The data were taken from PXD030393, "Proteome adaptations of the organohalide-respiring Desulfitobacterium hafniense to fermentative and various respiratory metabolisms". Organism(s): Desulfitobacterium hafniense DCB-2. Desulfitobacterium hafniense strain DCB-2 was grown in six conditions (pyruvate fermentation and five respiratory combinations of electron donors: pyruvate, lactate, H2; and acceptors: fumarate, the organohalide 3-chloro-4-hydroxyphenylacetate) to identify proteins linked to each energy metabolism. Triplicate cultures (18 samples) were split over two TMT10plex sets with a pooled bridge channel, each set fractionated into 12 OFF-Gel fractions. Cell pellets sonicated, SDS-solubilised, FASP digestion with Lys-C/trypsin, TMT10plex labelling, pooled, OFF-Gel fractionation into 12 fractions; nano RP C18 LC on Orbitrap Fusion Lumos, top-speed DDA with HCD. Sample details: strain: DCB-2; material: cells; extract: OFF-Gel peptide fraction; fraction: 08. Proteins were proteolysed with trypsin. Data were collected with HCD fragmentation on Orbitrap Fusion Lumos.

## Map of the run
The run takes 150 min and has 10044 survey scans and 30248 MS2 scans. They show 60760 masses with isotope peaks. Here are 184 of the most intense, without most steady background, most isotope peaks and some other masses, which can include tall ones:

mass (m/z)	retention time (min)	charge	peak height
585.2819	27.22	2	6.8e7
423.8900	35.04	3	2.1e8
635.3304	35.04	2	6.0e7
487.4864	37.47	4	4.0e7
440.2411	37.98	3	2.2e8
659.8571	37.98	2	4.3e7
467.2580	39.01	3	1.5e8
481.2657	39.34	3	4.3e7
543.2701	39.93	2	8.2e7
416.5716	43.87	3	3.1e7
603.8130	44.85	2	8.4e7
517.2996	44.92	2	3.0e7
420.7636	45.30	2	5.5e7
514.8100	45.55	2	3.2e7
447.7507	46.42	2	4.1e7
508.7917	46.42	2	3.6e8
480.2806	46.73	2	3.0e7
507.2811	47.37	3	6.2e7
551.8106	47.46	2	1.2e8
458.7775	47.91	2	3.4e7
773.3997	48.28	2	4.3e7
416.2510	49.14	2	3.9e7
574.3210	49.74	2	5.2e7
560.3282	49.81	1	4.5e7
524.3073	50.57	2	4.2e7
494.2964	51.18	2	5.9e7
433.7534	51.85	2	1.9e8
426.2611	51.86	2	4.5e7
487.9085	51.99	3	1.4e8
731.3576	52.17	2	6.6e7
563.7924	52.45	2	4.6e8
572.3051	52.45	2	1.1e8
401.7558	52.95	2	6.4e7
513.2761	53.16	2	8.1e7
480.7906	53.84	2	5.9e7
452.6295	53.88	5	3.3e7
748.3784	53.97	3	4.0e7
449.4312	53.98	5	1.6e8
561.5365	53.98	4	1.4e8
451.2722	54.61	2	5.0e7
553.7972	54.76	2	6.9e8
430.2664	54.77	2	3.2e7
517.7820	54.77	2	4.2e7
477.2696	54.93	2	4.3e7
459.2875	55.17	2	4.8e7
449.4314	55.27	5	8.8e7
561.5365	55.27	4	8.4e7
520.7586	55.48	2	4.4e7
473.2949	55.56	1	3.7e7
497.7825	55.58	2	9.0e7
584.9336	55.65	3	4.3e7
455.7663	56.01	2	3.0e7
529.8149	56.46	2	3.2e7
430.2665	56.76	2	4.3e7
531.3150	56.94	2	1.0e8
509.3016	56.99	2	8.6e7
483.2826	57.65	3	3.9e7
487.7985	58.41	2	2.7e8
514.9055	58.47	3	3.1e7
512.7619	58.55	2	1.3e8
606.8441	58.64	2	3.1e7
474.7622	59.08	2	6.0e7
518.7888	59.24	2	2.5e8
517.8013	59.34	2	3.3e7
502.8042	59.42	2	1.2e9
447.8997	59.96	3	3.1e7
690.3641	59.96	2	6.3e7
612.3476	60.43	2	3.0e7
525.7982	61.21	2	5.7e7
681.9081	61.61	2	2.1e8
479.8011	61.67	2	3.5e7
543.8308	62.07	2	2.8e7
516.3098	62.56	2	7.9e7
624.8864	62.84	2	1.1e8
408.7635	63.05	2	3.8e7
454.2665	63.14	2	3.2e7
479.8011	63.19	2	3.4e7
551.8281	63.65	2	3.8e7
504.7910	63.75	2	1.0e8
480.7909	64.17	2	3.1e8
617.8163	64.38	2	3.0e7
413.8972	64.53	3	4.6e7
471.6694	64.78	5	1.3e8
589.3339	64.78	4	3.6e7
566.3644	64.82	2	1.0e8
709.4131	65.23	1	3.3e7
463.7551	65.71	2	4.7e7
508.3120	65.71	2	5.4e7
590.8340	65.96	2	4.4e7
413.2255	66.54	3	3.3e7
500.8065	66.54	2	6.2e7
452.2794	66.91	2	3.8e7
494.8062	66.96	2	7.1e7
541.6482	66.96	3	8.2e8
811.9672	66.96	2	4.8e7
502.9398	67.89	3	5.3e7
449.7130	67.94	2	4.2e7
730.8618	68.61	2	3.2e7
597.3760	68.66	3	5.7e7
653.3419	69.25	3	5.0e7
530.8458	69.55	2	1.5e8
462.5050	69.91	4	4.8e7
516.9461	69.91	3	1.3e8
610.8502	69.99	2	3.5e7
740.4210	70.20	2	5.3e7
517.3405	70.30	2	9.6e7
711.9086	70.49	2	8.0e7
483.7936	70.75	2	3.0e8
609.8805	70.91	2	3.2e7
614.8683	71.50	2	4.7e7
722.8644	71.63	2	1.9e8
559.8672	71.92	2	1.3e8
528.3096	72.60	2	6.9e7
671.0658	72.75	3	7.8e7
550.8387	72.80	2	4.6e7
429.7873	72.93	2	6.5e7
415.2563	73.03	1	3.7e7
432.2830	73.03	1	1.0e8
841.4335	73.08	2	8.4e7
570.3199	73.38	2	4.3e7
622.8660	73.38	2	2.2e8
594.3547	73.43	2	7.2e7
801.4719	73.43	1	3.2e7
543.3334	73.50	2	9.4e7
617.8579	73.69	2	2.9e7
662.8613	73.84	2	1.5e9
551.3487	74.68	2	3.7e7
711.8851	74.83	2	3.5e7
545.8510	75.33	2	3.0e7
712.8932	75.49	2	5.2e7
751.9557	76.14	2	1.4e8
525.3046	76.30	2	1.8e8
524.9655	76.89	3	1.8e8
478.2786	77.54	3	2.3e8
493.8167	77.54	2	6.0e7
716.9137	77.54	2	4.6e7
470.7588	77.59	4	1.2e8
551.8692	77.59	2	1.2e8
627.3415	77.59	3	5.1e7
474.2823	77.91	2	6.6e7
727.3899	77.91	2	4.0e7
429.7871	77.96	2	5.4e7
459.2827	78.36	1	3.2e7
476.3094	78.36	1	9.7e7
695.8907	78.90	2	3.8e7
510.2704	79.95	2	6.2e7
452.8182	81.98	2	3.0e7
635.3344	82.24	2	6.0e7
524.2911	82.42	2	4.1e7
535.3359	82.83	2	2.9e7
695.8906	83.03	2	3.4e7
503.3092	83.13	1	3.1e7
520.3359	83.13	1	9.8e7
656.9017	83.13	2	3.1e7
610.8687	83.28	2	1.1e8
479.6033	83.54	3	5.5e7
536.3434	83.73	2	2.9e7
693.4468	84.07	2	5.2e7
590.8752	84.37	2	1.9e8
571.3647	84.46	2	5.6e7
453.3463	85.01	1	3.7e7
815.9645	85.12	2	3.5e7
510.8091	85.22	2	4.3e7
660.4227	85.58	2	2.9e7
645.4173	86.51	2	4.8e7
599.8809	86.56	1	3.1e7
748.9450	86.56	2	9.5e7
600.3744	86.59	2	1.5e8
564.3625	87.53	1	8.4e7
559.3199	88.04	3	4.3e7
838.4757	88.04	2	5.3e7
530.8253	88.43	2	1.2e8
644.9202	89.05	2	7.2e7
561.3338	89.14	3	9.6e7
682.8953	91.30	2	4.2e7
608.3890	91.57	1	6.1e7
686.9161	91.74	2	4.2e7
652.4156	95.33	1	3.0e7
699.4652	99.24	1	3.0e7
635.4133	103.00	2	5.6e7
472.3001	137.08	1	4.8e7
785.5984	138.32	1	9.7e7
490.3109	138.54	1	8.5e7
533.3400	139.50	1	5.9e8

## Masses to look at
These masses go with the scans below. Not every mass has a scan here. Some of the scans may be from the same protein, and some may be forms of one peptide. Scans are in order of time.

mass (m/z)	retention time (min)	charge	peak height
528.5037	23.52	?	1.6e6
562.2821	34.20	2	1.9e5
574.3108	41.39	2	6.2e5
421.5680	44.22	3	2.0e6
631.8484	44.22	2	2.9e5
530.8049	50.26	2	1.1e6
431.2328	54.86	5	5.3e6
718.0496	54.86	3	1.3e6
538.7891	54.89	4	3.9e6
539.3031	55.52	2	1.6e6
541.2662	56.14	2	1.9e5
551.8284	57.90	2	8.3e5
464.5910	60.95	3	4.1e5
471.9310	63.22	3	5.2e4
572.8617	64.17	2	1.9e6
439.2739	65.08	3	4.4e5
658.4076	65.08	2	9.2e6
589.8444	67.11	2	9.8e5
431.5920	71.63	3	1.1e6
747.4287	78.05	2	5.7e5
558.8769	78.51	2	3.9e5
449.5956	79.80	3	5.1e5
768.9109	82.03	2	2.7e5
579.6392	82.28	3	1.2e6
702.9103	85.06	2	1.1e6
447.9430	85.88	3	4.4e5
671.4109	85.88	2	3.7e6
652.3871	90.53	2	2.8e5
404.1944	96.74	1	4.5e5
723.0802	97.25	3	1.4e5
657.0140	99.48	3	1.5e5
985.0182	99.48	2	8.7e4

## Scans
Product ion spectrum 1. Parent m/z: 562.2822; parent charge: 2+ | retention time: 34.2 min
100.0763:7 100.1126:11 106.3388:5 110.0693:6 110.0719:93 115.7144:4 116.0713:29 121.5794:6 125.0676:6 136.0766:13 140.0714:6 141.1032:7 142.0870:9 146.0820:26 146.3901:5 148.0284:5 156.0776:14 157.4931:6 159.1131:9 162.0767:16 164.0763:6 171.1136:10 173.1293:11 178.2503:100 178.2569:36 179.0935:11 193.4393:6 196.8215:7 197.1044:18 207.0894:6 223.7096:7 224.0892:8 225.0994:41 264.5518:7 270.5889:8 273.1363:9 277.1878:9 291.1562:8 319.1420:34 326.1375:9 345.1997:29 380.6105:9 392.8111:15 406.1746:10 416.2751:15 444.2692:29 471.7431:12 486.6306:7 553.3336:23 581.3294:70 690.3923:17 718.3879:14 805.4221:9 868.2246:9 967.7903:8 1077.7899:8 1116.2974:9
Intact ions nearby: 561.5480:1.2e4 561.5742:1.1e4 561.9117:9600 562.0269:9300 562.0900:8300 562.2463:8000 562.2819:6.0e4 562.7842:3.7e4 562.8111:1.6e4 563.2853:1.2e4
Explained peaks:
* 110.0719 = immonium H
* 136.0766 = immonium Y
* 319.1420 = y2
* 345.1997 = b1
* 406.1746 = y3
* 416.2751 = a2
* 444.2692 = b2
* 471.7431 = b6^2+
* 553.3336 = a3
* 581.3294 = b3
* 690.3923 = a4
* 718.3879 = b4
* 805.4221 = b5
Call: (tmt)-DVHHSHY, probability 98%
Protein: DNA-directed RNA polymerase subunit beta (rpoB, B8G1V8)

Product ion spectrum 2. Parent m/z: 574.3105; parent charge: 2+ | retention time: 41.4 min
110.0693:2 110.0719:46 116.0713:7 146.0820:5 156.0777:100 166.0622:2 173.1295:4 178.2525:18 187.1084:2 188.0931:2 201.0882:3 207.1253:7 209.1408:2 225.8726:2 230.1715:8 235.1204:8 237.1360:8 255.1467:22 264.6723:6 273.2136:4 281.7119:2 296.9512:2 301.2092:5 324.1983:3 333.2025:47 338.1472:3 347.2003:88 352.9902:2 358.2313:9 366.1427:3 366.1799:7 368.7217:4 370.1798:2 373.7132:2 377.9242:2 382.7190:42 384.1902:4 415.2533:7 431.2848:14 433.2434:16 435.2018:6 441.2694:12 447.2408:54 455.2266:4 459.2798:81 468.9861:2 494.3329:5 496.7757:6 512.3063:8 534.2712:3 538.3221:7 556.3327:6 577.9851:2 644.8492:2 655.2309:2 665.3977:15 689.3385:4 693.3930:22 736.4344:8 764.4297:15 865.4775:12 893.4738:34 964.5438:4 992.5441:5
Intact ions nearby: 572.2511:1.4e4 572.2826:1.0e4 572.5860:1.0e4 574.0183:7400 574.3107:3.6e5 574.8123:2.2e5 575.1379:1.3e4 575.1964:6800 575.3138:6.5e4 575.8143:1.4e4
Explained peaks:
* 110.0719 = immonium H
* 156.0777 = y1
* 201.0882 = int AE
* 207.1253 = int PH-CO
* 230.1715 = cleaved tag
* 235.1204 = int PH
* 237.1360 = y2-H2O
* 255.1467 = y2
* 273.2136 = a1
* 301.2092 = b1
* 338.1472 = int HAE
* 347.2003 = b5^2+
* 358.2313 = b2
* 366.1799 = y3-H2O
* 373.7132 = b6-H2O^2+
* 382.7190 = b6^2+
* 384.1902 = y3
* 431.2848 = a3
* 435.2018 = int PHAE
* 441.2694 = b3-H2O
* 447.2408 = b7^2+
* 455.2266 = y4
* 459.2798 = b3
* 496.7757 = b8^2+
* 534.2712 = int PHAEV
* 538.3221 = b4-H2O
* 556.3327 = b4
* 665.3977 = a5
* 689.3385 = y6
* 693.3930 = b5
* 736.4344 = a6
* 764.4297 = b6
* 865.4775 = a7
* 893.4738 = b7
* 964.5438 = a8
* 992.5441 = b8
Call: (tmt)-AGTPHAEVH, probability 99%
Protein: Riboflavin biosynthesis protein RibD (Dhaf_2808, B8FXB3)

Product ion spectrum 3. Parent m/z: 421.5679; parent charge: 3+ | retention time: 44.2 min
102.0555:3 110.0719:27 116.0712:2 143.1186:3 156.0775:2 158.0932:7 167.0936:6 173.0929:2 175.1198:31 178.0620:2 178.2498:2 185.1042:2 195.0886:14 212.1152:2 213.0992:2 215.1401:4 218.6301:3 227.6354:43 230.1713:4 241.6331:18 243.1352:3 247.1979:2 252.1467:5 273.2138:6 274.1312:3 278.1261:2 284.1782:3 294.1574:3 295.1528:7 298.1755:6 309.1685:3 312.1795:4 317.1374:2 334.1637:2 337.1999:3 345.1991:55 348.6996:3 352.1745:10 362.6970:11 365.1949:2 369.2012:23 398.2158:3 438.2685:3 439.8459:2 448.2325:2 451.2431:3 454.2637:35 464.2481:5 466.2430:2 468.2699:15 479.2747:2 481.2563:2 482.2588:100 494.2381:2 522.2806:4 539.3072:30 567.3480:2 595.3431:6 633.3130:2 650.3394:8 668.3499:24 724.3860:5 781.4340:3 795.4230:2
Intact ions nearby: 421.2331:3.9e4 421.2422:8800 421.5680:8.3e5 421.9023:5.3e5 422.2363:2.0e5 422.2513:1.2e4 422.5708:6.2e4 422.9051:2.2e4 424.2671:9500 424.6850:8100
Explained peaks:
* 102.0555 = immonium E
* 110.0719 = immonium H
* 158.0932 = y1-NH3
* 167.0936 = int GH-CO
* 175.1198 = y1
* 185.1042 = y3^2+
* 195.0886 = int GH
* 215.1401 = int LE-CO
* 230.1713 = cleaved tag
* 241.6331 = b2^2+
* 243.1352 = int LE
* 294.1574 = int VGH
* 295.1528 = y2-NH3
* 298.1755 = b3^2+
* 312.1795 = y2
* 345.1991 = b1
* 352.1745 = y3-NH3
* 362.6970 = b4^2+
* 365.1949 = int AVGH
* 369.2012 = y3
* 398.2158 = b5^2+
* 451.2431 = y4-NH3
* 454.2637 = a2
* 464.2481 = b2-H2O
* 468.2699 = y4
* 482.2588 = b2
* 522.2806 = y5-NH3
* 539.3072 = y5
* 567.3480 = a3
* 595.3431 = b3
* 650.3394 = y6-H2O
* 668.3499 = y6
* 724.3860 = b4
* 781.4340 = y7
* 795.4230 = b5
Call: (tmt)-DHLEAVGHR, probability 99%
Protein: Filamentation induced by cAMP protein Fic (Dhaf_0086, B8FY50)

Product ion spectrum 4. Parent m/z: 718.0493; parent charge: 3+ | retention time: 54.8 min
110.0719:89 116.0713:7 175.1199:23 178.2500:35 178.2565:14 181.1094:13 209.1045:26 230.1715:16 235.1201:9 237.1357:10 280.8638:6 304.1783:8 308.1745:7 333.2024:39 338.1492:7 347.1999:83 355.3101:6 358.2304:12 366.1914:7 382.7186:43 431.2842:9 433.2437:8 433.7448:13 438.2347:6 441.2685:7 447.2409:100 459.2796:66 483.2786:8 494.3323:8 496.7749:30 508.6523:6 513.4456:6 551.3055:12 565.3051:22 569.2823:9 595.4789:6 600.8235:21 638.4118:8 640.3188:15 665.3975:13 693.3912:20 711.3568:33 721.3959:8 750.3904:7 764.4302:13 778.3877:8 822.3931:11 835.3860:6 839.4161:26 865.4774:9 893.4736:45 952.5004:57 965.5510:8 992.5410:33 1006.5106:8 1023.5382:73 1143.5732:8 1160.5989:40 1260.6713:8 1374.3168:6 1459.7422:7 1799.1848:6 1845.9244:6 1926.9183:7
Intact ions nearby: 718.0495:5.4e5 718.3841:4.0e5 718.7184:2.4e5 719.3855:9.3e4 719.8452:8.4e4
Against scan 2, the neutral mass is about 1004.52 Da heavier. Shared peaks include that scan's b5, b5^2+, b6, b6^2+, b7, b7^2+, b8 and b8^2+. Shifted by that mass: that scan's y1 to 1160.5989 (y11 here), y4 to 1459.7422 (y14 here).
Explained peaks:
* 110.0719 = immonium H
* 175.1199 = y1
* 181.1094 = int HA-CO
* 209.1045 = int HA
* 230.1715 = cleaved tag
* 235.1201 = int PH
* 237.1357 = int VH
* 308.1745 = int VHA
* 338.1492 = int HAE
* 347.1999 = b5^2+
* 358.2304 = b2
* 366.1914 = y3-NH3
* 382.7186 = b6^2+
* 431.2842 = a3
* 438.2347 = b7-H2O^2+
* 441.2685 = b3-H2O
* 447.2409 = b7^2+
* 459.2796 = b3
* 496.7749 = b8^2+
* 565.3051 = b9^2+
* 569.2823 = y5
* 600.8235 = b10^2+
* 640.3188 = y6
* 665.3975 = a5
* 693.3912 = b5
* 711.3568 = y7
* 721.3959 = b12^2+
* 764.4302 = b6
* 822.3931 = y8-NH3
* 839.4161 = y8
* 865.4774 = a7
* 893.4736 = b7
* 952.5004 = y9
* 992.5410 = b8
* 1006.5106 = y10-NH3
* 1023.5382 = y10
* 1143.5732 = y11-NH3
* 1160.5989 = y11
* 1459.7422 = y14
Call: (tmt)-AGTPHAEVHALQAAGEHAR, probability 99%
Protein: Riboflavin biosynthesis protein RibD (Dhaf_2808, B8FXB3)

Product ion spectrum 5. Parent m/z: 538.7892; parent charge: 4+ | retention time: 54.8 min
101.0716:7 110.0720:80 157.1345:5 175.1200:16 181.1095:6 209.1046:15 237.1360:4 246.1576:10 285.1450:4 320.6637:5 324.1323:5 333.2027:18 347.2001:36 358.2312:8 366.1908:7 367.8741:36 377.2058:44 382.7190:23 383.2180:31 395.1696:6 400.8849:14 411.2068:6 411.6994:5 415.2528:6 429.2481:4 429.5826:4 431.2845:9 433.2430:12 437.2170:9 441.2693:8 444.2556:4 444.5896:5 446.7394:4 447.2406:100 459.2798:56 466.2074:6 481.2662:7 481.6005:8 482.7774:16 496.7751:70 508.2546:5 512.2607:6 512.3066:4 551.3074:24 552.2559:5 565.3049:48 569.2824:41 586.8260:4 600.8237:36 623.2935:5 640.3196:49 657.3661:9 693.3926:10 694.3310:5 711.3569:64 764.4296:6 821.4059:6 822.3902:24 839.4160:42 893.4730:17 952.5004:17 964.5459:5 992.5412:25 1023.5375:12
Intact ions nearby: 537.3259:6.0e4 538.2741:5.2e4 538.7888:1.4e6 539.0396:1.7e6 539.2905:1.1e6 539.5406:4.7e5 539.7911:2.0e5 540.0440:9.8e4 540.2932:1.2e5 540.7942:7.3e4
Same neutral mass as scan 4, at another charge and at about the same time. The peaks in common include that scan's b10^2+, y1, y5, y6, y7, y8, y9 and y10.
Explained peaks:
* 101.0716 = immonium Q
* 110.0720 = immonium H
* 175.1200 = y1
* 181.1095 = int HA-CO
* 209.1046 = int HA
* 237.1360 = int VH
* 246.1576 = y2
* 285.1450 = y5^2+
* 320.6637 = y6^2+
* 324.1323 = int GEH
* 347.2001 = b5^2+
* 358.2312 = b2
* 366.1908 = y3-NH3
* 377.2058 = b9^3+
* 382.7190 = b6^2+
* 383.2180 = y3
* 395.1696 = int AGEH
* 400.8849 = b10^3+
* 411.2068 = y8-H2O^2+
* 411.6994 = y8-NH3^2+
* 431.2845 = a3
* 437.2170 = int HAEV
* 441.2693 = b3-H2O
* 447.2406 = b7^2+
* 459.2798 = b3
* 481.2662 = b12^3+
* 481.6005 = b12^3+ isotope
* 496.7751 = b8^2+
* 512.2607 = y4
* 552.2559 = y5-NH3
* 565.3049 = b9^2+
* 569.2824 = y5
* 600.8237 = b10^2+
* 623.2935 = y6-NH3
* 640.3196 = y6
* 657.3661 = b11^2+
* 693.3926 = b5
* 694.3310 = y7-NH3
* 711.3569 = y7
* 764.4296 = b6
* 821.4059 = y8-H2O
* 822.3902 = y8-NH3
* 839.4160 = y8
* 893.4730 = b7
* 952.5004 = y9
* 964.5459 = a8
* 992.5412 = b8
* 1023.5375 = y10
Call: (tmt)-AGTPHAEVHALQAAGEHAR, probability 99%
Protein: Riboflavin biosynthesis protein RibD (Dhaf_2808, B8FXB3)

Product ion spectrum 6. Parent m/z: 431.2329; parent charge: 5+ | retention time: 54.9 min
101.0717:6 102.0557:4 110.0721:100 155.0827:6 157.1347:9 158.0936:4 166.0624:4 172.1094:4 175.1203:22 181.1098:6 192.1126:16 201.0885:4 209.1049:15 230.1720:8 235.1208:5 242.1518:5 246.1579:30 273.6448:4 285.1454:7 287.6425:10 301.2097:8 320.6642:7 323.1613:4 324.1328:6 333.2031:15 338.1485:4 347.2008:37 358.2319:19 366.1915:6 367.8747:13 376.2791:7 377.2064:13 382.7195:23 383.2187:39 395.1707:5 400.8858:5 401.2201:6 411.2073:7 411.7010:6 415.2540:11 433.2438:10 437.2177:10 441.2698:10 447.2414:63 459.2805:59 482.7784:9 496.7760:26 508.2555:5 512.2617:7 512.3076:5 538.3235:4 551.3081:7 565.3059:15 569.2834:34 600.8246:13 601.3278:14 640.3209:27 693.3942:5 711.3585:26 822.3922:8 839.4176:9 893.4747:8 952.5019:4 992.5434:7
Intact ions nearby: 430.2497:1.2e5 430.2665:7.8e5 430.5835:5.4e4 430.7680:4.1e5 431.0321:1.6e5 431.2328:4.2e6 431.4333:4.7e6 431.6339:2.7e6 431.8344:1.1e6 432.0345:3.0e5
Same neutral mass as scan 5, at another charge and at about the same time. Shared peaks include that scan's y4, y5, y5^2+, y6, y6^2+, y7, y8 and y9.
Explained peaks:
* 101.0717 = immonium Q
* 102.0557 = immonium E
* 110.0721 = immonium H
* 158.0936 = y1-NH3
* 175.1203 = y1
* 181.1098 = int HA-CO
* 192.1126 = y3^2+
* 201.0885 = int AE
* 209.1049 = int HA
* 230.1720 = cleaved tag
* 235.1208 = int PH
* 242.1518 = int LQ
* 246.1579 = y2
* 285.1454 = y5^2+
* 301.2097 = b1
* 320.6642 = y6^2+
* 324.1328 = int GEH
* 338.1485 = int HAE
* 347.2008 = b5^2+
* 358.2319 = b2
* 366.1915 = y3-NH3
* 377.2064 = b9^3+
* 382.7195 = b6^2+
* 383.2187 = y3
* 395.1707 = int AGEH
* 400.8858 = b10^3+
* 401.2201 = b10^3+ isotope
* 411.2073 = y8-H2O^2+
* 411.7010 = y8-NH3^2+
* 437.2177 = int HAEV
* 441.2698 = b3-H2O
* 447.2414 = b7^2+
* 459.2805 = b3
* 496.7760 = b8^2+
* 512.2617 = y4
* 538.3235 = b4-H2O
* 565.3059 = b9^2+
* 569.2834 = y5
* 600.8246 = b10^2+
* 601.3278 = b10^2+ isotope
* 640.3209 = y6
* 693.3942 = b5
* 711.3585 = y7
* 822.3922 = y8-NH3
* 839.4176 = y8
* 893.4747 = b7
* 952.5019 = y9
* 992.5434 = b8
Call: (tmt)-AGTPHAEVHALQAAGEHAR, probability 99%
Protein: Riboflavin biosynthesis protein RibD (Dhaf_2808, B8FXB3)

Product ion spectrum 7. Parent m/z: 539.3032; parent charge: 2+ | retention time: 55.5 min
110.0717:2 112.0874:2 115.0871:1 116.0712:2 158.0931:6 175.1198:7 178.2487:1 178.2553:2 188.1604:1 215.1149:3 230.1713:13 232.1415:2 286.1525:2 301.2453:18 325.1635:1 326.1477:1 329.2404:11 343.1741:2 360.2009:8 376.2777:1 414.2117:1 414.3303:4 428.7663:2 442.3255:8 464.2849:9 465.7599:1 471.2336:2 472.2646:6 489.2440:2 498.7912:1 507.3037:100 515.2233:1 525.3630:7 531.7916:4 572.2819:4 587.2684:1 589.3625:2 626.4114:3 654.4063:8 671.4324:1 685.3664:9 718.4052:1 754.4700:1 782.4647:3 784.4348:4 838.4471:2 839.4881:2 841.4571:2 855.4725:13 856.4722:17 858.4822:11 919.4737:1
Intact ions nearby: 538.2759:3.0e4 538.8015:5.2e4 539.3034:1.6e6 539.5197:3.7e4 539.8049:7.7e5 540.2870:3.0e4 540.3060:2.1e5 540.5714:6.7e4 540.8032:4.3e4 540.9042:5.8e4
Explained peaks:
* 112.0874 = immonium R-NH3
* 158.0931 = y1-NH3
* 175.1198 = y1
* 215.1149 = y2-NH3
* 230.1713 = cleaved tag
* 232.1415 = y2
* 301.2453 = a1
* 329.2404 = b1
* 343.1741 = y3-NH3
* 360.2009 = y3
* 414.3303 = a2
* 442.3255 = b2
* 471.2336 = y4-H2O
* 489.2440 = y4
* 507.3037 = p-CH4SO^2+
* 525.3630 = b3-CH4SO
* 572.2819 = y5-CH4SO
* 589.3625 = b3
* 654.4063 = b4-CH4SO
* 685.3664 = y6-CH4SO
* 718.4052 = b4
* 782.4647 = b5-CH4SO
* 839.4881 = b6-CH4SO
Call: (tmt)-VLM(ox)EQGR, probability 99%
Protein: uroporphyrinogen-III C-methyltransferase (Dhaf_3353, B8G2M1)

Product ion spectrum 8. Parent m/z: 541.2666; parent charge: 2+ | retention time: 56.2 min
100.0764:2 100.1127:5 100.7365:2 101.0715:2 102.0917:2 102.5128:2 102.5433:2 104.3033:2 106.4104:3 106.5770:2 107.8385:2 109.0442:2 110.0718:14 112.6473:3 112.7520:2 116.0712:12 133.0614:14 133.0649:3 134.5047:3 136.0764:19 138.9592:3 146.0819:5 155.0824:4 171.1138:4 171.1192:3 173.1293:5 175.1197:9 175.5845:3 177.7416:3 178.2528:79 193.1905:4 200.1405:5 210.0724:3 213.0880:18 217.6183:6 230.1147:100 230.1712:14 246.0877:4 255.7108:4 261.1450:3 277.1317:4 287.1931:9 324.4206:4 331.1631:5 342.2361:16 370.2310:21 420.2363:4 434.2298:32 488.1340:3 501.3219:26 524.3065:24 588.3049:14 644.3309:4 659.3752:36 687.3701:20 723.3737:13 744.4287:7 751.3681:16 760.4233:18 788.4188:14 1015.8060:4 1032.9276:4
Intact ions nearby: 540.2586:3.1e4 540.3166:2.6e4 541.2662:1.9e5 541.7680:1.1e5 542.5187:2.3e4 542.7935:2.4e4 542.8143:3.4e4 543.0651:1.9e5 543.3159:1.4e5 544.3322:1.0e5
Explained peaks:
* 133.0614 = y1
* 136.0764 = immonium Y
* 213.0880 = y2-NH3
* 230.1147 = y2
* 230.1712 = cleaved tag
* 287.1931 = b1
* 331.1631 = y3
* 370.2310 = b2-CH4SO
* 434.2298 = b2
* 524.3065 = b4-CH4SO
* 588.3049 = b4
* 687.3701 = b5-CH4SO
* 723.3737 = a5
* 751.3681 = b5
* 788.4188 = b6-CH4SO
Call: (tmt)-GM(ox)PGYTPN, probability 98%
Protein: Glycerol operon regulatory protein (Dhaf_4386, B8FVI9)

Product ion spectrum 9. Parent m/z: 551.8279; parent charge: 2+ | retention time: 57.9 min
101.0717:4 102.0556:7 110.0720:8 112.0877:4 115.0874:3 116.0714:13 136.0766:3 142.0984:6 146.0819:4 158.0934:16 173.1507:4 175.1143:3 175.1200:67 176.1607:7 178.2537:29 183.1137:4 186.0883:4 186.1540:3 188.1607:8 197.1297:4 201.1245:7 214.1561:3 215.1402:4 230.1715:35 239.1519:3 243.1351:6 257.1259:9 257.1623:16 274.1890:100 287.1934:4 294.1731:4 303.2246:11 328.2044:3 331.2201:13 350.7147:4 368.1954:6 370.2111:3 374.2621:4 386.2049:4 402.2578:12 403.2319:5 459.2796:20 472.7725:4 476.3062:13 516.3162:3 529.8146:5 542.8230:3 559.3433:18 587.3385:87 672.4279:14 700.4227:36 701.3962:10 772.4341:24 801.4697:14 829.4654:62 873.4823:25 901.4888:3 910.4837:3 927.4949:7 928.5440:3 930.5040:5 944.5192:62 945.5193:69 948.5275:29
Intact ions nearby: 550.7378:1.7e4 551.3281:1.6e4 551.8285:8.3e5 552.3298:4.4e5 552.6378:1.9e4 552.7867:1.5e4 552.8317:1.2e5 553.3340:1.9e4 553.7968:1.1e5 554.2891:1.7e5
Explained peaks:
* 101.0717 = immonium Q
* 102.0556 = immonium E
* 112.0877 = immonium R-NH3
* 158.0934 = y1-NH3
* 175.1200 = y1
* 186.0883 = int GQ
* 215.1402 = int IE-CO
* 230.1715 = cleaved tag
* 243.1351 = int IE
* 257.1259 = int AGQ
* 257.1623 = y2-NH3
* 274.1890 = y2
* 303.2246 = a1
* 331.2201 = b1
* 370.2111 = int AGQI
* 374.2621 = a2
* 386.2049 = y3-NH3
* 402.2578 = b2
* 403.2319 = y3
* 459.2796 = b3
* 516.3162 = y4
* 542.8230 = p-H2O^2+
* 559.3433 = a4
* 587.3385 = b4
* 672.4279 = a5
* 700.4227 = b5
* 701.3962 = y6
* 772.4341 = y7
* 801.4697 = a6
* 829.4654 = b6
* 928.5440 = b7
Call: (tmt)-TAGQIEVR, probability 99%
Protein: Ribosome-binding ATPase YchF (ychF, B8G0J5)

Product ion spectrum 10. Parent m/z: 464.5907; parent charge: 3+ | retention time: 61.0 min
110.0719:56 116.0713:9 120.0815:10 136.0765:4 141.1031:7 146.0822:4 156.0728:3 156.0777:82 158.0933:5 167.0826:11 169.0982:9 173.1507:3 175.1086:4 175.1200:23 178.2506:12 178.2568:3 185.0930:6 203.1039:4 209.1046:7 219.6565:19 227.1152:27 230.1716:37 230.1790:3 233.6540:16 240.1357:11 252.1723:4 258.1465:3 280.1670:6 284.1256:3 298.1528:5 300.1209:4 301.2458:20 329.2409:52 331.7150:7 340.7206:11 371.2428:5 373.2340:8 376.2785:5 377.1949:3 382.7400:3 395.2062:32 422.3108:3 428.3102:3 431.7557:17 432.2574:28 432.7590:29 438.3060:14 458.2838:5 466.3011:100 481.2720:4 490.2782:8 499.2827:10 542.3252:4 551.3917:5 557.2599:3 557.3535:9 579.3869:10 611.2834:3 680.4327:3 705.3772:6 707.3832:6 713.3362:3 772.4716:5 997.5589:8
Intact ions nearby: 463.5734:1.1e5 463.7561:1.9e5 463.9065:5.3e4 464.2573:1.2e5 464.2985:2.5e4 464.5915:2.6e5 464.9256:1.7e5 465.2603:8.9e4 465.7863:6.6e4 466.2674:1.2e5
Explained peaks:
* 110.0719 = immonium H
* 141.1031 = int PA-CO
* 156.0777 = y1
* 169.0982 = int PA
* 175.1086 = int TT-CO
* 185.0930 = int TT-H2O
* 203.1039 = int TT
* 209.1046 = y2-H2O
* 227.1152 = y2
* 230.1716 = cleaved tag
* 233.6540 = b2^2+
* 240.1357 = int PAA
* 284.1256 = int DPA
* 298.1528 = y3
* 301.2458 = a1
* 329.2409 = b1
* 331.7150 = b4-H2O^2+
* 340.7206 = b4^2+
* 377.1949 = y4-H2O
* 395.2062 = y4
* 432.7590 = b6-H2O^2+
* 438.3060 = a2
* 466.3011 = b2
* 490.2782 = b7-H2O^2+
* 499.2827 = b7^2+
* 551.3917 = a3
* 579.3869 = b3
* 611.2834 = y6
* 680.4327 = b4
* 997.5589 = b7
Call: (tmt)-VHLTTTDPAAH, probability 99%
Protein: Arsenite-activated ATPase ArsA (Dhaf_1189, B8G132)

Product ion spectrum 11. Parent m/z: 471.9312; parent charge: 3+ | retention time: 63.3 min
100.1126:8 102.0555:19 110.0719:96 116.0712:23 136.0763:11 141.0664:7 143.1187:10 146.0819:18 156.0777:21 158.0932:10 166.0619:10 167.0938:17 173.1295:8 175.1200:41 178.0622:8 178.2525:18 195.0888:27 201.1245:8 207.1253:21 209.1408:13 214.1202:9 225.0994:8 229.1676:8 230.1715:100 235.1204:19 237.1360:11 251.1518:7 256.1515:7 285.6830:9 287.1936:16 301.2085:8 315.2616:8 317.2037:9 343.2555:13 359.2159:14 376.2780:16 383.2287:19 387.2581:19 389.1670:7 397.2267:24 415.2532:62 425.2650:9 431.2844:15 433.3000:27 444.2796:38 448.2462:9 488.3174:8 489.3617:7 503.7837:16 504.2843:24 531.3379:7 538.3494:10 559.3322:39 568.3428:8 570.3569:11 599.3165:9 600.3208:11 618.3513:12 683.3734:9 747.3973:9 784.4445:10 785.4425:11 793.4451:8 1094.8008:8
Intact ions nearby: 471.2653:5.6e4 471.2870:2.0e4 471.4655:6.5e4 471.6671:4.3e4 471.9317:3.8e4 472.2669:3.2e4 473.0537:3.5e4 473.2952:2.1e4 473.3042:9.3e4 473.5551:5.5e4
Explained peaks:
* 102.0555 = immonium E
* 110.0719 = immonium H
* 158.0932 = y1-NH3
* 175.1200 = y1
* 230.1715 = cleaved tag
* 317.2037 = b1
* 425.2650 = y3
* 448.2462 = b2
* 538.3494 = y4
* 618.3513 = b4
* 747.3973 = b5
Call: (tmt)-SMLGEELHLR, probability 99%
Protein: 4Fe-4S ferredoxin-type domain-containing protein (Dhaf_2910, B8FYL0)

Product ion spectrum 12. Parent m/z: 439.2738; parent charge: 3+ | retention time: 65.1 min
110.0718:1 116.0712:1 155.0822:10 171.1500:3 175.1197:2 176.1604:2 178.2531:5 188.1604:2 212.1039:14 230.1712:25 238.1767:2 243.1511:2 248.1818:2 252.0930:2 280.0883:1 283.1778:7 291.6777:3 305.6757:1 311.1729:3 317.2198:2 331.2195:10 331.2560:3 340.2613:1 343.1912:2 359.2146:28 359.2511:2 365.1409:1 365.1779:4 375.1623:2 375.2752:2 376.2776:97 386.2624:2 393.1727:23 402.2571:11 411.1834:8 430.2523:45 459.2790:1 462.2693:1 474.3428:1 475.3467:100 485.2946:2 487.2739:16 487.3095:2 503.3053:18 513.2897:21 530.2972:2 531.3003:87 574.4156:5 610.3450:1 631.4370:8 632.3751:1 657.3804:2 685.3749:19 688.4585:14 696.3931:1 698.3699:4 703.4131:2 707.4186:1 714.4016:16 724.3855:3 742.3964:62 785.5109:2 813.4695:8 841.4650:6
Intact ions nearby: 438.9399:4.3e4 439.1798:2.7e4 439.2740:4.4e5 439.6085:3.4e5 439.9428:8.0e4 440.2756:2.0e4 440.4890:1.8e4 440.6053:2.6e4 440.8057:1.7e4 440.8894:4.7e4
Explained peaks:
* 155.0822 = int PG
* 212.1039 = int PGG
* 230.1712 = cleaved tag
* 238.1767 = y2^2+
* 311.1729 = int PGGV
* 331.2195 = a1
* 359.2146 = b1
* 359.2511 = y1-NH3
* 376.2776 = y1
* 402.2571 = a2
* 430.2523 = b2
* 475.3467 = y2
* 503.3053 = a3
* 513.2897 = b3-H2O
* 531.3003 = b3
* 574.4156 = y3
* 610.3450 = b4-H2O
* 631.4370 = y4
* 657.3804 = a5
* 685.3749 = b5
* 688.4585 = y5
* 714.4016 = a6
* 724.3855 = b6-H2O
* 742.3964 = b6
* 785.5109 = y6
* 813.4695 = a7
* 841.4650 = b7
Call: (tmt)-EATPGGVVK(tmt), probability 99%
Protein: Large ribosomal subunit protein uL14 (rplN, B8G1X6)

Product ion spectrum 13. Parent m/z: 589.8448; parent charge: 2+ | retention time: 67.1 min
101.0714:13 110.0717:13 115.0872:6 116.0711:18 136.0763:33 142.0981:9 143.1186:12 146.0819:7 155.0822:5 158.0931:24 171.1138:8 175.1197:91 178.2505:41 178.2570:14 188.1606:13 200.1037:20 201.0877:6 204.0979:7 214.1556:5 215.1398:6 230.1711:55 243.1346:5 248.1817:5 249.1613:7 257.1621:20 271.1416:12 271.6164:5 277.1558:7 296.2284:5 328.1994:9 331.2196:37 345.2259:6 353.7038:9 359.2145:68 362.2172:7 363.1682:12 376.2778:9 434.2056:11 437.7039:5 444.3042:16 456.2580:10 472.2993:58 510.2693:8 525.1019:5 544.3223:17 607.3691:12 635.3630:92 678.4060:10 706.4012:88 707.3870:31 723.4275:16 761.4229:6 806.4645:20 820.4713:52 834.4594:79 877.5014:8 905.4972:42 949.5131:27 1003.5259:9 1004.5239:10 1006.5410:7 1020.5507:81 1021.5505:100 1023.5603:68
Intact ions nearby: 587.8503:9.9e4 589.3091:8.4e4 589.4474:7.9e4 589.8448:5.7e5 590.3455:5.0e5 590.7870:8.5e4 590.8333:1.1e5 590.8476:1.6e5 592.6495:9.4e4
Explained peaks:
* 101.0714 = immonium Q
* 136.0763 = immonium Y
* 143.1186 = int AV-CO
* 158.0931 = y1-NH3
* 171.1138 = int AV
* 175.1197 = y1
* 200.1037 = int AQ
* 230.1711 = cleaved tag
* 249.1613 = int IY-CO
* 257.1621 = y2-NH3
* 271.1416 = int AQA
* 277.1558 = int IY
* 328.1994 = y3-NH3
* 331.2196 = a1
* 345.2259 = y3
* 359.2145 = b1
* 363.1682 = int YAQ
* 434.2056 = int YAQA
* 444.3042 = a2
* 456.2580 = y4-NH3
* 472.2993 = b2
* 544.3223 = y5
* 607.3691 = a3
* 635.3630 = b3
* 678.4060 = a4
* 706.4012 = b4
* 707.3870 = y6
* 806.4645 = a5
* 820.4713 = y7
* 834.4594 = b5
* 877.5014 = a6
* 905.4972 = b6
Call: (tmt)-EIYAQAVR, probability 99%
Protein: Arsenite-activated ATPase ArsA (Dhaf_1189, B8G132)

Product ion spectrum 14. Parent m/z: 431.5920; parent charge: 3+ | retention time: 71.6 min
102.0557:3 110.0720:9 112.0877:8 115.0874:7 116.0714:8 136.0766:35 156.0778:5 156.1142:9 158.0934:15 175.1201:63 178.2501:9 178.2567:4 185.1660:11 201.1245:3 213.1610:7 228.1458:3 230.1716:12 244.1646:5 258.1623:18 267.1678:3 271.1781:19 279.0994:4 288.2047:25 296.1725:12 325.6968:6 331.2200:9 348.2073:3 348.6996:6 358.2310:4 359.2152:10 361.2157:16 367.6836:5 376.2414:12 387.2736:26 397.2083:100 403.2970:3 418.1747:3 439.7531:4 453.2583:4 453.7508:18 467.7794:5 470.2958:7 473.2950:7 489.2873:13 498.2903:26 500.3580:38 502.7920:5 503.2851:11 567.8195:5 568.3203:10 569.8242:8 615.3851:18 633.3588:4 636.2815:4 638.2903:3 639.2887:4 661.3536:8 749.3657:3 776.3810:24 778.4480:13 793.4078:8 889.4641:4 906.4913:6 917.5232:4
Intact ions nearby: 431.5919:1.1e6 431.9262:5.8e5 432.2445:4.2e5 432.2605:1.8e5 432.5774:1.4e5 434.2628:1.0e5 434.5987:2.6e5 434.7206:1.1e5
Explained peaks:
* 102.0557 = immonium E
* 112.0877 = immonium R-NH3
* 136.0766 = immonium Y
* 158.0934 = y1-NH3
* 175.1201 = y1
* 185.1660 = int LV-CO
* 213.1610 = int LV
* 230.1716 = cleaved tag
* 258.1623 = b2^2+
* 271.1781 = y2-NH3
* 279.0994 = int YD
* 288.2047 = y2
* 331.2200 = a1
* 359.2152 = b1
* 387.2736 = y3
* 397.2083 = b4^2+
* 453.7508 = b5^2+
* 467.7794 = y7^2+
* 498.2903 = b2-NH3
* 500.3580 = y4
* 503.2851 = b6^2+
* 615.3851 = y5
* 661.3536 = b3-NH3
* 776.3810 = b4-NH3
* 778.4480 = y6
* 793.4078 = b4
* 889.4641 = b5-NH3
* 906.4913 = b5
* 917.5232 = y7-NH3
Call: (tmt)-ERYDLVLR, probability 99%
Protein: DNA binding domain protein, excisionase family (Dhaf_4561, B8FWR4)

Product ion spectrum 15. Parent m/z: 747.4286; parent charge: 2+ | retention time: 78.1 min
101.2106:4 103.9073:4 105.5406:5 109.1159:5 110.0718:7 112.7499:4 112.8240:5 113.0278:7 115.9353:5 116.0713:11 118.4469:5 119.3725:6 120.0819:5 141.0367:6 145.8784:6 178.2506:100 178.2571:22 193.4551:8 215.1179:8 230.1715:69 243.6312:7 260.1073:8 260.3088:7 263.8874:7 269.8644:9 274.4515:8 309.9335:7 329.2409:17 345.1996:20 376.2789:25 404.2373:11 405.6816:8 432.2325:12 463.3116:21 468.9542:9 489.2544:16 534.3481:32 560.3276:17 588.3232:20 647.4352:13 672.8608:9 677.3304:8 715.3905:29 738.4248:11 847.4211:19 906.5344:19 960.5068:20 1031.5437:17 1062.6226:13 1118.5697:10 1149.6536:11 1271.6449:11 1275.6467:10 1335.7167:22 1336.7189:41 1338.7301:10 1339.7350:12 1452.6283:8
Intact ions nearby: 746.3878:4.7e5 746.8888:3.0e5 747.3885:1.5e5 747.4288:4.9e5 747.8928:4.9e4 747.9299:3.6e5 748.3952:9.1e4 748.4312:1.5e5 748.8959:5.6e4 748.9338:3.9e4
Explained peaks:
* 230.1715 = cleaved tag
* 345.1996 = b1
* 376.2789 = y1
* 404.2373 = a2
* 432.2325 = b2
* 463.3116 = y2
* 489.2544 = b3
* 534.3481 = y3
* 560.3276 = a4
* 588.3232 = b4
* 647.4352 = y4
* 738.4248 = p-H2O^2+
* 847.4211 = b6
* 906.5344 = y6
* 960.5068 = b7
* 1031.5437 = b8
* 1062.6226 = y8
* 1118.5697 = b9
* 1149.6536 = y9
Call: (tmt)-DSGVC(cam)VLASK(tmt), probability 99%
Protein: DNA-directed RNA polymerase subunit beta (rpoB, B8G1V8)

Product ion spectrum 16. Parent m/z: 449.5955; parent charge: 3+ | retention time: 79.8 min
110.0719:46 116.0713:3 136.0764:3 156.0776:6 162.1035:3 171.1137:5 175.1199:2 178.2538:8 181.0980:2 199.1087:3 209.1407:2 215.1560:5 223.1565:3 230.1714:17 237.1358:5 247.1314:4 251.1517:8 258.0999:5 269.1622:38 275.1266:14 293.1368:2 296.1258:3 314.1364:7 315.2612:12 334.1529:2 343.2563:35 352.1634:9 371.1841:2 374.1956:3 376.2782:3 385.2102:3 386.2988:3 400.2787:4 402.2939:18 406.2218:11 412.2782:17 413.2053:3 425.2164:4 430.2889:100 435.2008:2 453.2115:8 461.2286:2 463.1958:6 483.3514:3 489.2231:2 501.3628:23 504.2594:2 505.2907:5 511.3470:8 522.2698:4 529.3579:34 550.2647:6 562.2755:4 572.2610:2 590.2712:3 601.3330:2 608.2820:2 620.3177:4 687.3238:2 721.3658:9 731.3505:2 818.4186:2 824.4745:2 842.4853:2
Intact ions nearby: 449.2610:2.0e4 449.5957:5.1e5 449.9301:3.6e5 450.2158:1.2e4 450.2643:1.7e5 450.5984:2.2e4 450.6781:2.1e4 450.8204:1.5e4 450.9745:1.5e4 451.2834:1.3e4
Explained peaks:
* 110.0719 = immonium H
* 171.1137 = int PT-CO
* 181.0980 = int PT-H2O
* 199.1087 = int PT
* 209.1407 = int VH-CO
* 230.1714 = cleaved tag
* 237.1358 = int VH
* 247.1314 = int HH-CO
* 251.1517 = y2-H2O
* 269.1622 = y2
* 275.1266 = int HH
* 296.1258 = int PTD-H2O
* 314.1364 = int PTD
* 315.2612 = a1
* 343.2563 = b1
* 352.1634 = int DVH
* 374.1956 = int VHH
* 385.2102 = int SVPT
* 402.2939 = a2
* 406.2218 = y3
* 412.2782 = b2-H2O
* 413.2053 = int VPTD
* 430.2889 = b2
* 453.2115 = int TDVH
* 489.2231 = int DVHH
* 501.3628 = a3
* 505.2907 = y4
* 511.3470 = b3-H2O
* 529.3579 = b3
* 550.2647 = int PTDVH
* 620.3177 = y5
* 687.3238 = int PTDVHH
* 721.3658 = y6
* 818.4186 = y7
* 824.4745 = b6-H2O
* 842.4853 = b6
Call: (tmt)-LSVPTDVHHL, probability 99%
Protein: DNA-directed RNA polymerase subunit beta (rpoB, B8G1V8)

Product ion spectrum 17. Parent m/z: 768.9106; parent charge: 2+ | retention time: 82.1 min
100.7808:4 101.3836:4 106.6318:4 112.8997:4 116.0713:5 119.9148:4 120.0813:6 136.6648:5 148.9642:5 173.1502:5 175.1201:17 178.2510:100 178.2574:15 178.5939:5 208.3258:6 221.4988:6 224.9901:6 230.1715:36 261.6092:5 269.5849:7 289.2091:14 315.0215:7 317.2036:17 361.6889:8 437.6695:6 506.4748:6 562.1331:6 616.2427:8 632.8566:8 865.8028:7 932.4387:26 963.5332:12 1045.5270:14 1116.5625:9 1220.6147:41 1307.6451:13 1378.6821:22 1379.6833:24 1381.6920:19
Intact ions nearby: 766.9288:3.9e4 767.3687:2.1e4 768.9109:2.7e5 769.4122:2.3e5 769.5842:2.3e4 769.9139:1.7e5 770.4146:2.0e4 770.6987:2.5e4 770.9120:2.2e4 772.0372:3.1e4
Explained peaks:
* 120.0813 = immonium F
* 175.1201 = y1
* 230.1715 = cleaved tag
* 289.2091 = a1
* 317.2036 = b1
* 616.2427 = int PC(cam)TQE
* 932.4387 = b6
* 963.5332 = y8
* 1045.5270 = b7
* 1116.5625 = b8
* 1220.6147 = y10
Call: (tmt)-SPC(cam)TQEIAVFR, probability 99%
Protein: Arsenite-activated ATPase ArsA (Dhaf_1189, B8G132)

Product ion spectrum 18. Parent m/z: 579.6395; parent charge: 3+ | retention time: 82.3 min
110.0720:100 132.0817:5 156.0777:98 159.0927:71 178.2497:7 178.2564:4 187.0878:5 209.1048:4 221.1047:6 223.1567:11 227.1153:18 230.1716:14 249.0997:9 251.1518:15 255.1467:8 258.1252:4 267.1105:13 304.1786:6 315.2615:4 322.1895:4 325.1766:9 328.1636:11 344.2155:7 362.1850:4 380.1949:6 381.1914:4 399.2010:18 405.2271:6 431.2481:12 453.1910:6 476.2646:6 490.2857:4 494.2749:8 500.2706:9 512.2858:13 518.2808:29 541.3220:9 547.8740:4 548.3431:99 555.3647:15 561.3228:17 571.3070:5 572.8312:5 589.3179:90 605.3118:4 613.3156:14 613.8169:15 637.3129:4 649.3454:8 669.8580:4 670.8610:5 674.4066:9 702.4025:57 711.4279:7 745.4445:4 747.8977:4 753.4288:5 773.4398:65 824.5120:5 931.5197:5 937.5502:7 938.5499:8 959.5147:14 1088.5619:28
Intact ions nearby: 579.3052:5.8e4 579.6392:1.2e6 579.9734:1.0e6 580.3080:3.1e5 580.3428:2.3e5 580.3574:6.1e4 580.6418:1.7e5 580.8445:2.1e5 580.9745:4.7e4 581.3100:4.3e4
Explained peaks:
* 110.0720 = immonium H
* 156.0777 = y1
* 159.0927 = immonium W
* 209.1048 = y2-H2O
* 223.1567 = int HL-CO
* 227.1153 = y2
* 230.1716 = cleaved tag
* 249.0997 = int EH-H2O
* 251.1518 = int HL
* 258.1252 = int AW
* 267.1105 = int EH
* 322.1895 = int HLA
* 325.1766 = y6^2+
* 328.1636 = y3
* 344.2155 = b1
* 362.1850 = int EHL-H2O
* 380.1949 = int EHL
* 381.1914 = y4-H2O
* 399.2010 = y4
* 431.2481 = b2
* 453.1910 = int WEH
* 490.2857 = a3
* 494.2749 = y5-H2O
* 500.2706 = b3-H2O
* 512.2858 = y5
* 518.2808 = b3
* 561.3228 = a4
* 571.3070 = b4-H2O
* 589.3179 = b4
* 613.3156 = b9^2+
* 613.8169 = b9^2+ isotope
* 649.3454 = y6
* 669.8580 = b10^2+
* 674.4066 = a5
* 702.4025 = b5
* 745.4445 = a6
* 773.4398 = b6
* 931.5197 = a7
* 959.5147 = b7
* 1088.5619 = b8
Call: (tmt)-NSSALAWEHLATAH, probability 99%
Protein: uroporphyrinogen-III C-methyltransferase (Dhaf_3353, B8G2M1)

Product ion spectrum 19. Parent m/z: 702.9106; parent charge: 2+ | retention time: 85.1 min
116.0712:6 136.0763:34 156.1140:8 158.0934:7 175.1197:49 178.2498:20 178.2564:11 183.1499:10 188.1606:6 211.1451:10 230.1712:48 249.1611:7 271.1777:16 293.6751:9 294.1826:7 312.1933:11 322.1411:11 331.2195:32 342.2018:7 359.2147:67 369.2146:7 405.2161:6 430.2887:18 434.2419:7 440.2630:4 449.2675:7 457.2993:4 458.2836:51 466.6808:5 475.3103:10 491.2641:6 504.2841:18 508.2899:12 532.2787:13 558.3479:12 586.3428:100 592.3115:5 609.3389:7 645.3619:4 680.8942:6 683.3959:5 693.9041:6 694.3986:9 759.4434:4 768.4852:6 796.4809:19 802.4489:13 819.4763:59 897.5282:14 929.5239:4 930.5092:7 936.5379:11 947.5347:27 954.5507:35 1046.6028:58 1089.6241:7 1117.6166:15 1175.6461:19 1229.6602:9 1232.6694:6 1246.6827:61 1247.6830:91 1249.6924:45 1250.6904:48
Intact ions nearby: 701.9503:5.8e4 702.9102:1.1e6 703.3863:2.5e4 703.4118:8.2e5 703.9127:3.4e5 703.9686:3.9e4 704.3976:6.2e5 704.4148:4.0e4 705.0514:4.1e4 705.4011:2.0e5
Explained peaks:
* 136.0763 = immonium Y
* 158.0934 = y1-NH3
* 175.1197 = y1
* 183.1499 = int PL-CO
* 211.1451 = int PL
* 230.1712 = cleaved tag
* 271.1777 = y2-NH3
* 294.1826 = int PLT-H2O
* 312.1933 = int PLT
* 322.1411 = int TGY
* 331.2195 = a1
* 359.2147 = b1
* 369.2146 = int PLTG
* 430.2887 = a2
* 434.2419 = y3-NH3
* 458.2836 = b2
* 491.2641 = y4-NH3
* 508.2899 = y4
* 532.2787 = int PLTGY
* 558.3479 = a3
* 586.3428 = b3
* 592.3115 = y5-NH3
* 609.3389 = y5
* 645.3619 = int PLTGYI
* 683.3959 = b4
* 693.9041 = p-H2O^2+
* 694.3986 = p-NH3^2+
* 768.4852 = a5
* 796.4809 = b5
* 802.4489 = y7-NH3
* 819.4763 = y7
* 897.5282 = b6
* 929.5239 = y8-H2O
* 930.5092 = y8-NH3
* 936.5379 = b7-H2O
* 947.5347 = y8
* 954.5507 = b7
* 1046.6028 = y9
* 1089.6241 = a8
* 1117.6166 = b8
Call: (tmt)-EVQPLTGYIR, probability 99%
Protein: Cys-tRNA(Pro)/Cys-tRNA(Cys) deacylase (Dhaf_4879, B8G0D7)

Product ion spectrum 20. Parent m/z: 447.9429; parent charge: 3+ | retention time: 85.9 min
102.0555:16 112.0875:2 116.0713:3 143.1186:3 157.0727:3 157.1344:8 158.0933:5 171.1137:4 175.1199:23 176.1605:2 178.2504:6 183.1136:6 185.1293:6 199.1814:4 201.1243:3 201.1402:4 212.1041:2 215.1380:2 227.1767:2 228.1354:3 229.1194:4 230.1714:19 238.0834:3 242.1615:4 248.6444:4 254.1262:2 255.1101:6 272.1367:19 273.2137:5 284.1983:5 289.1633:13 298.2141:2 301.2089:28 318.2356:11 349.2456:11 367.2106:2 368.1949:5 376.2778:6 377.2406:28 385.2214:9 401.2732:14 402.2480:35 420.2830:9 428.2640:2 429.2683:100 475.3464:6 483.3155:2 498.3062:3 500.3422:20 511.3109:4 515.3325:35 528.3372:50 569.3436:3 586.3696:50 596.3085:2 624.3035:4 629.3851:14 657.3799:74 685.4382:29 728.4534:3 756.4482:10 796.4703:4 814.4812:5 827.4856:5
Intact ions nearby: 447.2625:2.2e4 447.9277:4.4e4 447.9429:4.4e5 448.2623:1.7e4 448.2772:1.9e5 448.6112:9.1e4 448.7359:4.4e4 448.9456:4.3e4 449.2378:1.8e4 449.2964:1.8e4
Explained peaks:
* 102.0555 = immonium E
* 112.0875 = immonium R-NH3
* 143.1186 = int VA-CO
* 157.1344 = int AL-CO
* 158.0933 = y1-NH3
* 171.1137 = int VA
* 175.1199 = y1
* 185.1293 = int AL
* 199.1814 = int LL-CO
* 201.1243 = int VE-CO
* 227.1767 = int LL
* 228.1354 = int QV
* 229.1194 = int VE
* 230.1714 = cleaved tag
* 272.1367 = y2-NH3
* 273.2137 = a1
* 284.1983 = int VAL
* 289.1633 = y2
* 298.2141 = int ALL
* 301.2089 = b1
* 385.2214 = y3-NH3
* 401.2732 = a2
* 402.2480 = y3
* 429.2683 = b2
* 498.3062 = y4-NH3
* 500.3422 = a3
* 511.3109 = b3-NH3
* 515.3325 = y4
* 528.3372 = b3
* 569.3436 = y5-NH3
* 586.3696 = y5
* 629.3851 = a4
* 657.3799 = b4
* 685.4382 = y6
* 728.4534 = a5
* 756.4482 = b5
* 796.4703 = y7-H2O
* 814.4812 = y7
* 827.4856 = b6
Call: (tmt)-AQVEVALLNR, probability 99%
Protein: Ribosome-binding ATPase YchF (ychF, B8G0J5)

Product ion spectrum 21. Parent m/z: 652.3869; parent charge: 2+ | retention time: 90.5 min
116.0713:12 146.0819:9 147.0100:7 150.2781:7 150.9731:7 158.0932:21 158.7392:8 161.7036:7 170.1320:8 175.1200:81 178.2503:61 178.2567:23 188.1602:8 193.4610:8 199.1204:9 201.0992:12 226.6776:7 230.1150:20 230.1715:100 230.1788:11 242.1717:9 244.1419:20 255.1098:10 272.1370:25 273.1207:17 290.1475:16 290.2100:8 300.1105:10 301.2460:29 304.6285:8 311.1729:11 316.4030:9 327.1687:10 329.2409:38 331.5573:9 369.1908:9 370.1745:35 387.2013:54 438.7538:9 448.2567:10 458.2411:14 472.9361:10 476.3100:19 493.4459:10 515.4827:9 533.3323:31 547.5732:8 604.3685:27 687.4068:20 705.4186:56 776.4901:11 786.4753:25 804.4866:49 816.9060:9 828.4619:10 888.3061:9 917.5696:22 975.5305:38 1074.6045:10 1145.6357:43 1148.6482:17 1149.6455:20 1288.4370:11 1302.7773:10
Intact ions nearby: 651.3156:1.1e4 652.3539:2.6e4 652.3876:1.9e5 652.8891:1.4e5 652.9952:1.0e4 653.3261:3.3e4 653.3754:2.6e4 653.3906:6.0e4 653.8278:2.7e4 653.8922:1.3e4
Explained peaks:
* 158.0932 = y1-NH3
* 175.1200 = y1
* 230.1150 = int GAT
* 230.1715 = cleaved tag
* 272.1370 = y2-H2O
* 273.1207 = y2-NH3
* 290.1475 = y2
* 301.2460 = a1
* 329.2409 = b1
* 369.1908 = y3-H2O
* 370.1745 = y3-NH3
* 387.2013 = y3
* 476.3100 = b2
* 533.3323 = b3
* 604.3685 = b4
* 687.4068 = b5-H2O
* 705.4186 = b5
* 776.4901 = a6
* 786.4753 = b6-H2O
* 804.4866 = b6
* 828.4619 = y8
* 917.5696 = b7
* 975.5305 = y9
Call: (tmt)-VFGATVIPN(deam)R, probability 99%
Protein: DNA-directed RNA polymerase subunit beta (rpoB, B8G1V8)

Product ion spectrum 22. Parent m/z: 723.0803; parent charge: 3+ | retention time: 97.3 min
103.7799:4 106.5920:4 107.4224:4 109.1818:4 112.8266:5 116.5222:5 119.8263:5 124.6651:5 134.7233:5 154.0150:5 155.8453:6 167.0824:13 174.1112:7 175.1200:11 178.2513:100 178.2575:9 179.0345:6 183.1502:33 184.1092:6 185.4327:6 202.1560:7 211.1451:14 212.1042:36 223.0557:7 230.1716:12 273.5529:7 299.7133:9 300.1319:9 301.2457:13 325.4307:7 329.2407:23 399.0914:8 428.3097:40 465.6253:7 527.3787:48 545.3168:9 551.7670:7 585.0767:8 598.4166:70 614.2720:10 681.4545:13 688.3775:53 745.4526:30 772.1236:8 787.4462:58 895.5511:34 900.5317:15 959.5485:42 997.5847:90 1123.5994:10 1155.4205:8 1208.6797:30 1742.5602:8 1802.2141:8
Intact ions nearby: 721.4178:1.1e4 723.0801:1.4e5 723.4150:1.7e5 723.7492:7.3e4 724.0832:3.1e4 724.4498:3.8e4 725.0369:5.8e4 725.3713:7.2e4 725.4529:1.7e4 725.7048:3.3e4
Explained peaks:
* 175.1200 = y1
* 183.1502 = int PL-CO
* 184.1092 = int PN-CO
* 211.1451 = int PL
* 212.1042 = int PN
* 230.1716 = cleaved tag
* 300.1319 = int GGQG
* 301.2457 = a1
* 329.2407 = b1
* 428.3097 = b2
* 527.3787 = b3
* 598.4166 = b4
* 681.4545 = b5-CH4SO
* 688.3775 = y7
* 745.4526 = b5
* 787.4462 = y8
* 895.5511 = b7-CH4SO
* 900.5317 = y9
* 959.5485 = b7
* 997.5847 = y10
* 1208.6797 = y12
Call: (tmt)-VVVAM(ox)VDPNPLVGGQGITR, probability 99%
Protein: Riboflavin biosynthesis protein RibD (Dhaf_2808, B8FXB3)

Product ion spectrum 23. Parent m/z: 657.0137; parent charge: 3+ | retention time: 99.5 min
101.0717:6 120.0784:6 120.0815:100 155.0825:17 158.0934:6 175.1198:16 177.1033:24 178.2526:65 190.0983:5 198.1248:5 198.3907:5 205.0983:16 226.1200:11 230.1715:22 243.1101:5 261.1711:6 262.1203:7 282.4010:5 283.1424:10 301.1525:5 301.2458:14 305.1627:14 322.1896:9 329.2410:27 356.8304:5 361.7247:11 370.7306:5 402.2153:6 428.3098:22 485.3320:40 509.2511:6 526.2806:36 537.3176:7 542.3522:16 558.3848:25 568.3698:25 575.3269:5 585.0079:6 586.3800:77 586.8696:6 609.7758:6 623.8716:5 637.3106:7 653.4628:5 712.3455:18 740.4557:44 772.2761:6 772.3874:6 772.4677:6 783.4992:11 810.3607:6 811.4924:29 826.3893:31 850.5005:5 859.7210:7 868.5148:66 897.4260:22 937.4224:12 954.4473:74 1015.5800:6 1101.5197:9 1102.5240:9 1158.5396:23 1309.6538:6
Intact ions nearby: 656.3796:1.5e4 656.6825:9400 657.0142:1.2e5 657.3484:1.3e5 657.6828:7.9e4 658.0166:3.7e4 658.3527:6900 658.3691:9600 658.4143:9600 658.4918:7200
Explained peaks:
* 120.0815 = immonium F
* 155.0825 = int PG
* 158.0934 = y1-NH3
* 175.1198 = y1
* 177.1033 = int GF-CO
* 205.0983 = int GF
* 226.1200 = int PGA
* 230.1715 = cleaved tag
* 243.1101 = int GAN
* 262.1203 = int GFG
* 283.1424 = int PGAG
* 301.2458 = a1
* 305.1627 = y2-NH3
* 322.1896 = y2
* 329.2410 = b1
* 428.3098 = b2
* 485.3320 = b3
* 509.2511 = y4-NH3
* 526.2806 = y4
* 558.3848 = a4
* 568.3698 = b4-H2O
* 586.3800 = b4
* 637.3106 = y5-H2O
* 712.3455 = y6
* 740.4557 = b6
* 783.4992 = a7
* 811.4924 = b7
* 826.3893 = y7
* 850.5005 = b8-H2O
* 868.5148 = b8
* 897.4260 = y8
* 937.4224 = y9-NH3
* 954.4473 = y9
* 1015.5800 = b9
* 1101.5197 = y10
* 1102.5240 = y10 isotope
* 1158.5396 = y11
Call: (tmt)-VVGTPGAGFGANGEGFFR, probability 99%
Protein: LL-diaminopimelate aminotransferase (dapL, Q18T09)

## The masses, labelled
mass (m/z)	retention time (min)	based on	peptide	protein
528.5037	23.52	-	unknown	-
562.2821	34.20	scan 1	(tmt)-DVHHSHY	rpoB
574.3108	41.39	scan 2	(tmt)-AGTPHAEVH	Riboflavin biosynthesis protein RibD (B8FXB3)
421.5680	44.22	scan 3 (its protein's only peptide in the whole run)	(tmt)-DHLEAVGHR	Filamentation induced by cAMP protein Fic (B8FY50) (rests on one peptide)
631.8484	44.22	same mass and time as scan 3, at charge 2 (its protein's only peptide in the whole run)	(tmt)-DHLEAVGHR	Filamentation induced by cAMP protein Fic (B8FY50) (rests on one peptide)
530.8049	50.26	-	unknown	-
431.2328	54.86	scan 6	(tmt)-AGTPHAEVHALQAAGEHAR	Riboflavin biosynthesis protein RibD (B8FXB3)
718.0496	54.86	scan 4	(tmt)-AGTPHAEVHALQAAGEHAR	Riboflavin biosynthesis protein RibD (B8FXB3)
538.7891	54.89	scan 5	(tmt)-AGTPHAEVHALQAAGEHAR	Riboflavin biosynthesis protein RibD (B8FXB3)
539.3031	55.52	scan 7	(tmt)-VLM(ox)EQGR	uroporphyrinogen-III C-methyltransferase (B8G2M1)
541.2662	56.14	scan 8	(tmt)-GM(ox)PGYTPN	Glycerol operon regulatory protein (B8FVI9)
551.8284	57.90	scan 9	(tmt)-TAGQIEVR	ychF
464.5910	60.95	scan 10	(tmt)-VHLTTTDPAAH	Arsenite-activated ATPase ArsA (B8G132)
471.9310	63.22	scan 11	(tmt)-SMLGEELHLR	4Fe-4S ferredoxin-type domain-containing protein (B8FYL0)
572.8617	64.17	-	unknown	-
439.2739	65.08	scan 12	(tmt)-EATPGGVVK(tmt)	rplN
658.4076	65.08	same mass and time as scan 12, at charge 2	(tmt)-EATPGGVVK(tmt)	rplN
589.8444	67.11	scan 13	(tmt)-EIYAQAVR	Arsenite-activated ATPase ArsA (B8G132)
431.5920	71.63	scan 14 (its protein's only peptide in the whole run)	(tmt)-ERYDLVLR	DNA binding domain protein, excisionase family (B8FWR4) (rests on one peptide)
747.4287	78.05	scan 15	(tmt)-DSGVC(cam)VLASK(tmt)	rpoB
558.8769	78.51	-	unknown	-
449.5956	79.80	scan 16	(tmt)-LSVPTDVHHL	rpoB
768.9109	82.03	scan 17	(tmt)-SPC(cam)TQEIAVFR	Arsenite-activated ATPase ArsA (B8G132)
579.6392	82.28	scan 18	(tmt)-NSSALAWEHLATAH	uroporphyrinogen-III C-methyltransferase (B8G2M1)
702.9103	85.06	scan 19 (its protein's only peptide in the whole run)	(tmt)-EVQPLTGYIR	Cys-tRNA(Pro)/Cys-tRNA(Cys) deacylase (B8G0D7) (rests on one peptide)
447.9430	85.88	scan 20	(tmt)-AQVEVALLNR	ychF
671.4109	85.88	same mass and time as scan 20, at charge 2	(tmt)-AQVEVALLNR	ychF
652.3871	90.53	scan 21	(tmt)-VFGATVIPN(deam)R	rpoB
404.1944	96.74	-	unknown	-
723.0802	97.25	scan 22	(tmt)-VVVAM(ox)VDPNPLVGGQGITR	Riboflavin biosynthesis protein RibD (B8FXB3)
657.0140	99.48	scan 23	(tmt)-VVGTPGAGFGANGEGFFR	dapL
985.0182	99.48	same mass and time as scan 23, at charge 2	(tmt)-VVGTPGAGFGANGEGFFR	dapL

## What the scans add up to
- Scans 1, 15, 16 and 21: 4 peptides of DNA-directed RNA polymerase subunit beta (rpoB, B8G1V8). These scans cover residues 155-164, 279-288, 417-423 and 579-588 of its 1115 residues.
- Scans 2, 4, 5, 6 and 22: 3 peptides of Riboflavin biosynthesis protein RibD (Dhaf_2808, B8FXB3). These scans cover residues 47-65 and 97-115 of its 365 residues.
- Scans 7 and 18: 2 peptides of uroporphyrinogen-III C-methyltransferase (Dhaf_3353, B8G2M1). These scans cover residues 153-166 and 324-330 of its 504 residues.
- Scans 9 and 20: 2 peptides of Ribosome-binding ATPase YchF (ychF, B8G0J5). These scans cover residues 158-167 and 287-294 of its 366 residues.
- Scans 10, 13 and 17: 3 peptides of Arsenite-activated ATPase ArsA (Dhaf_1189, B8G132). These scans cover residues 188-195, 356-366 and 417-427 of its 578 residues.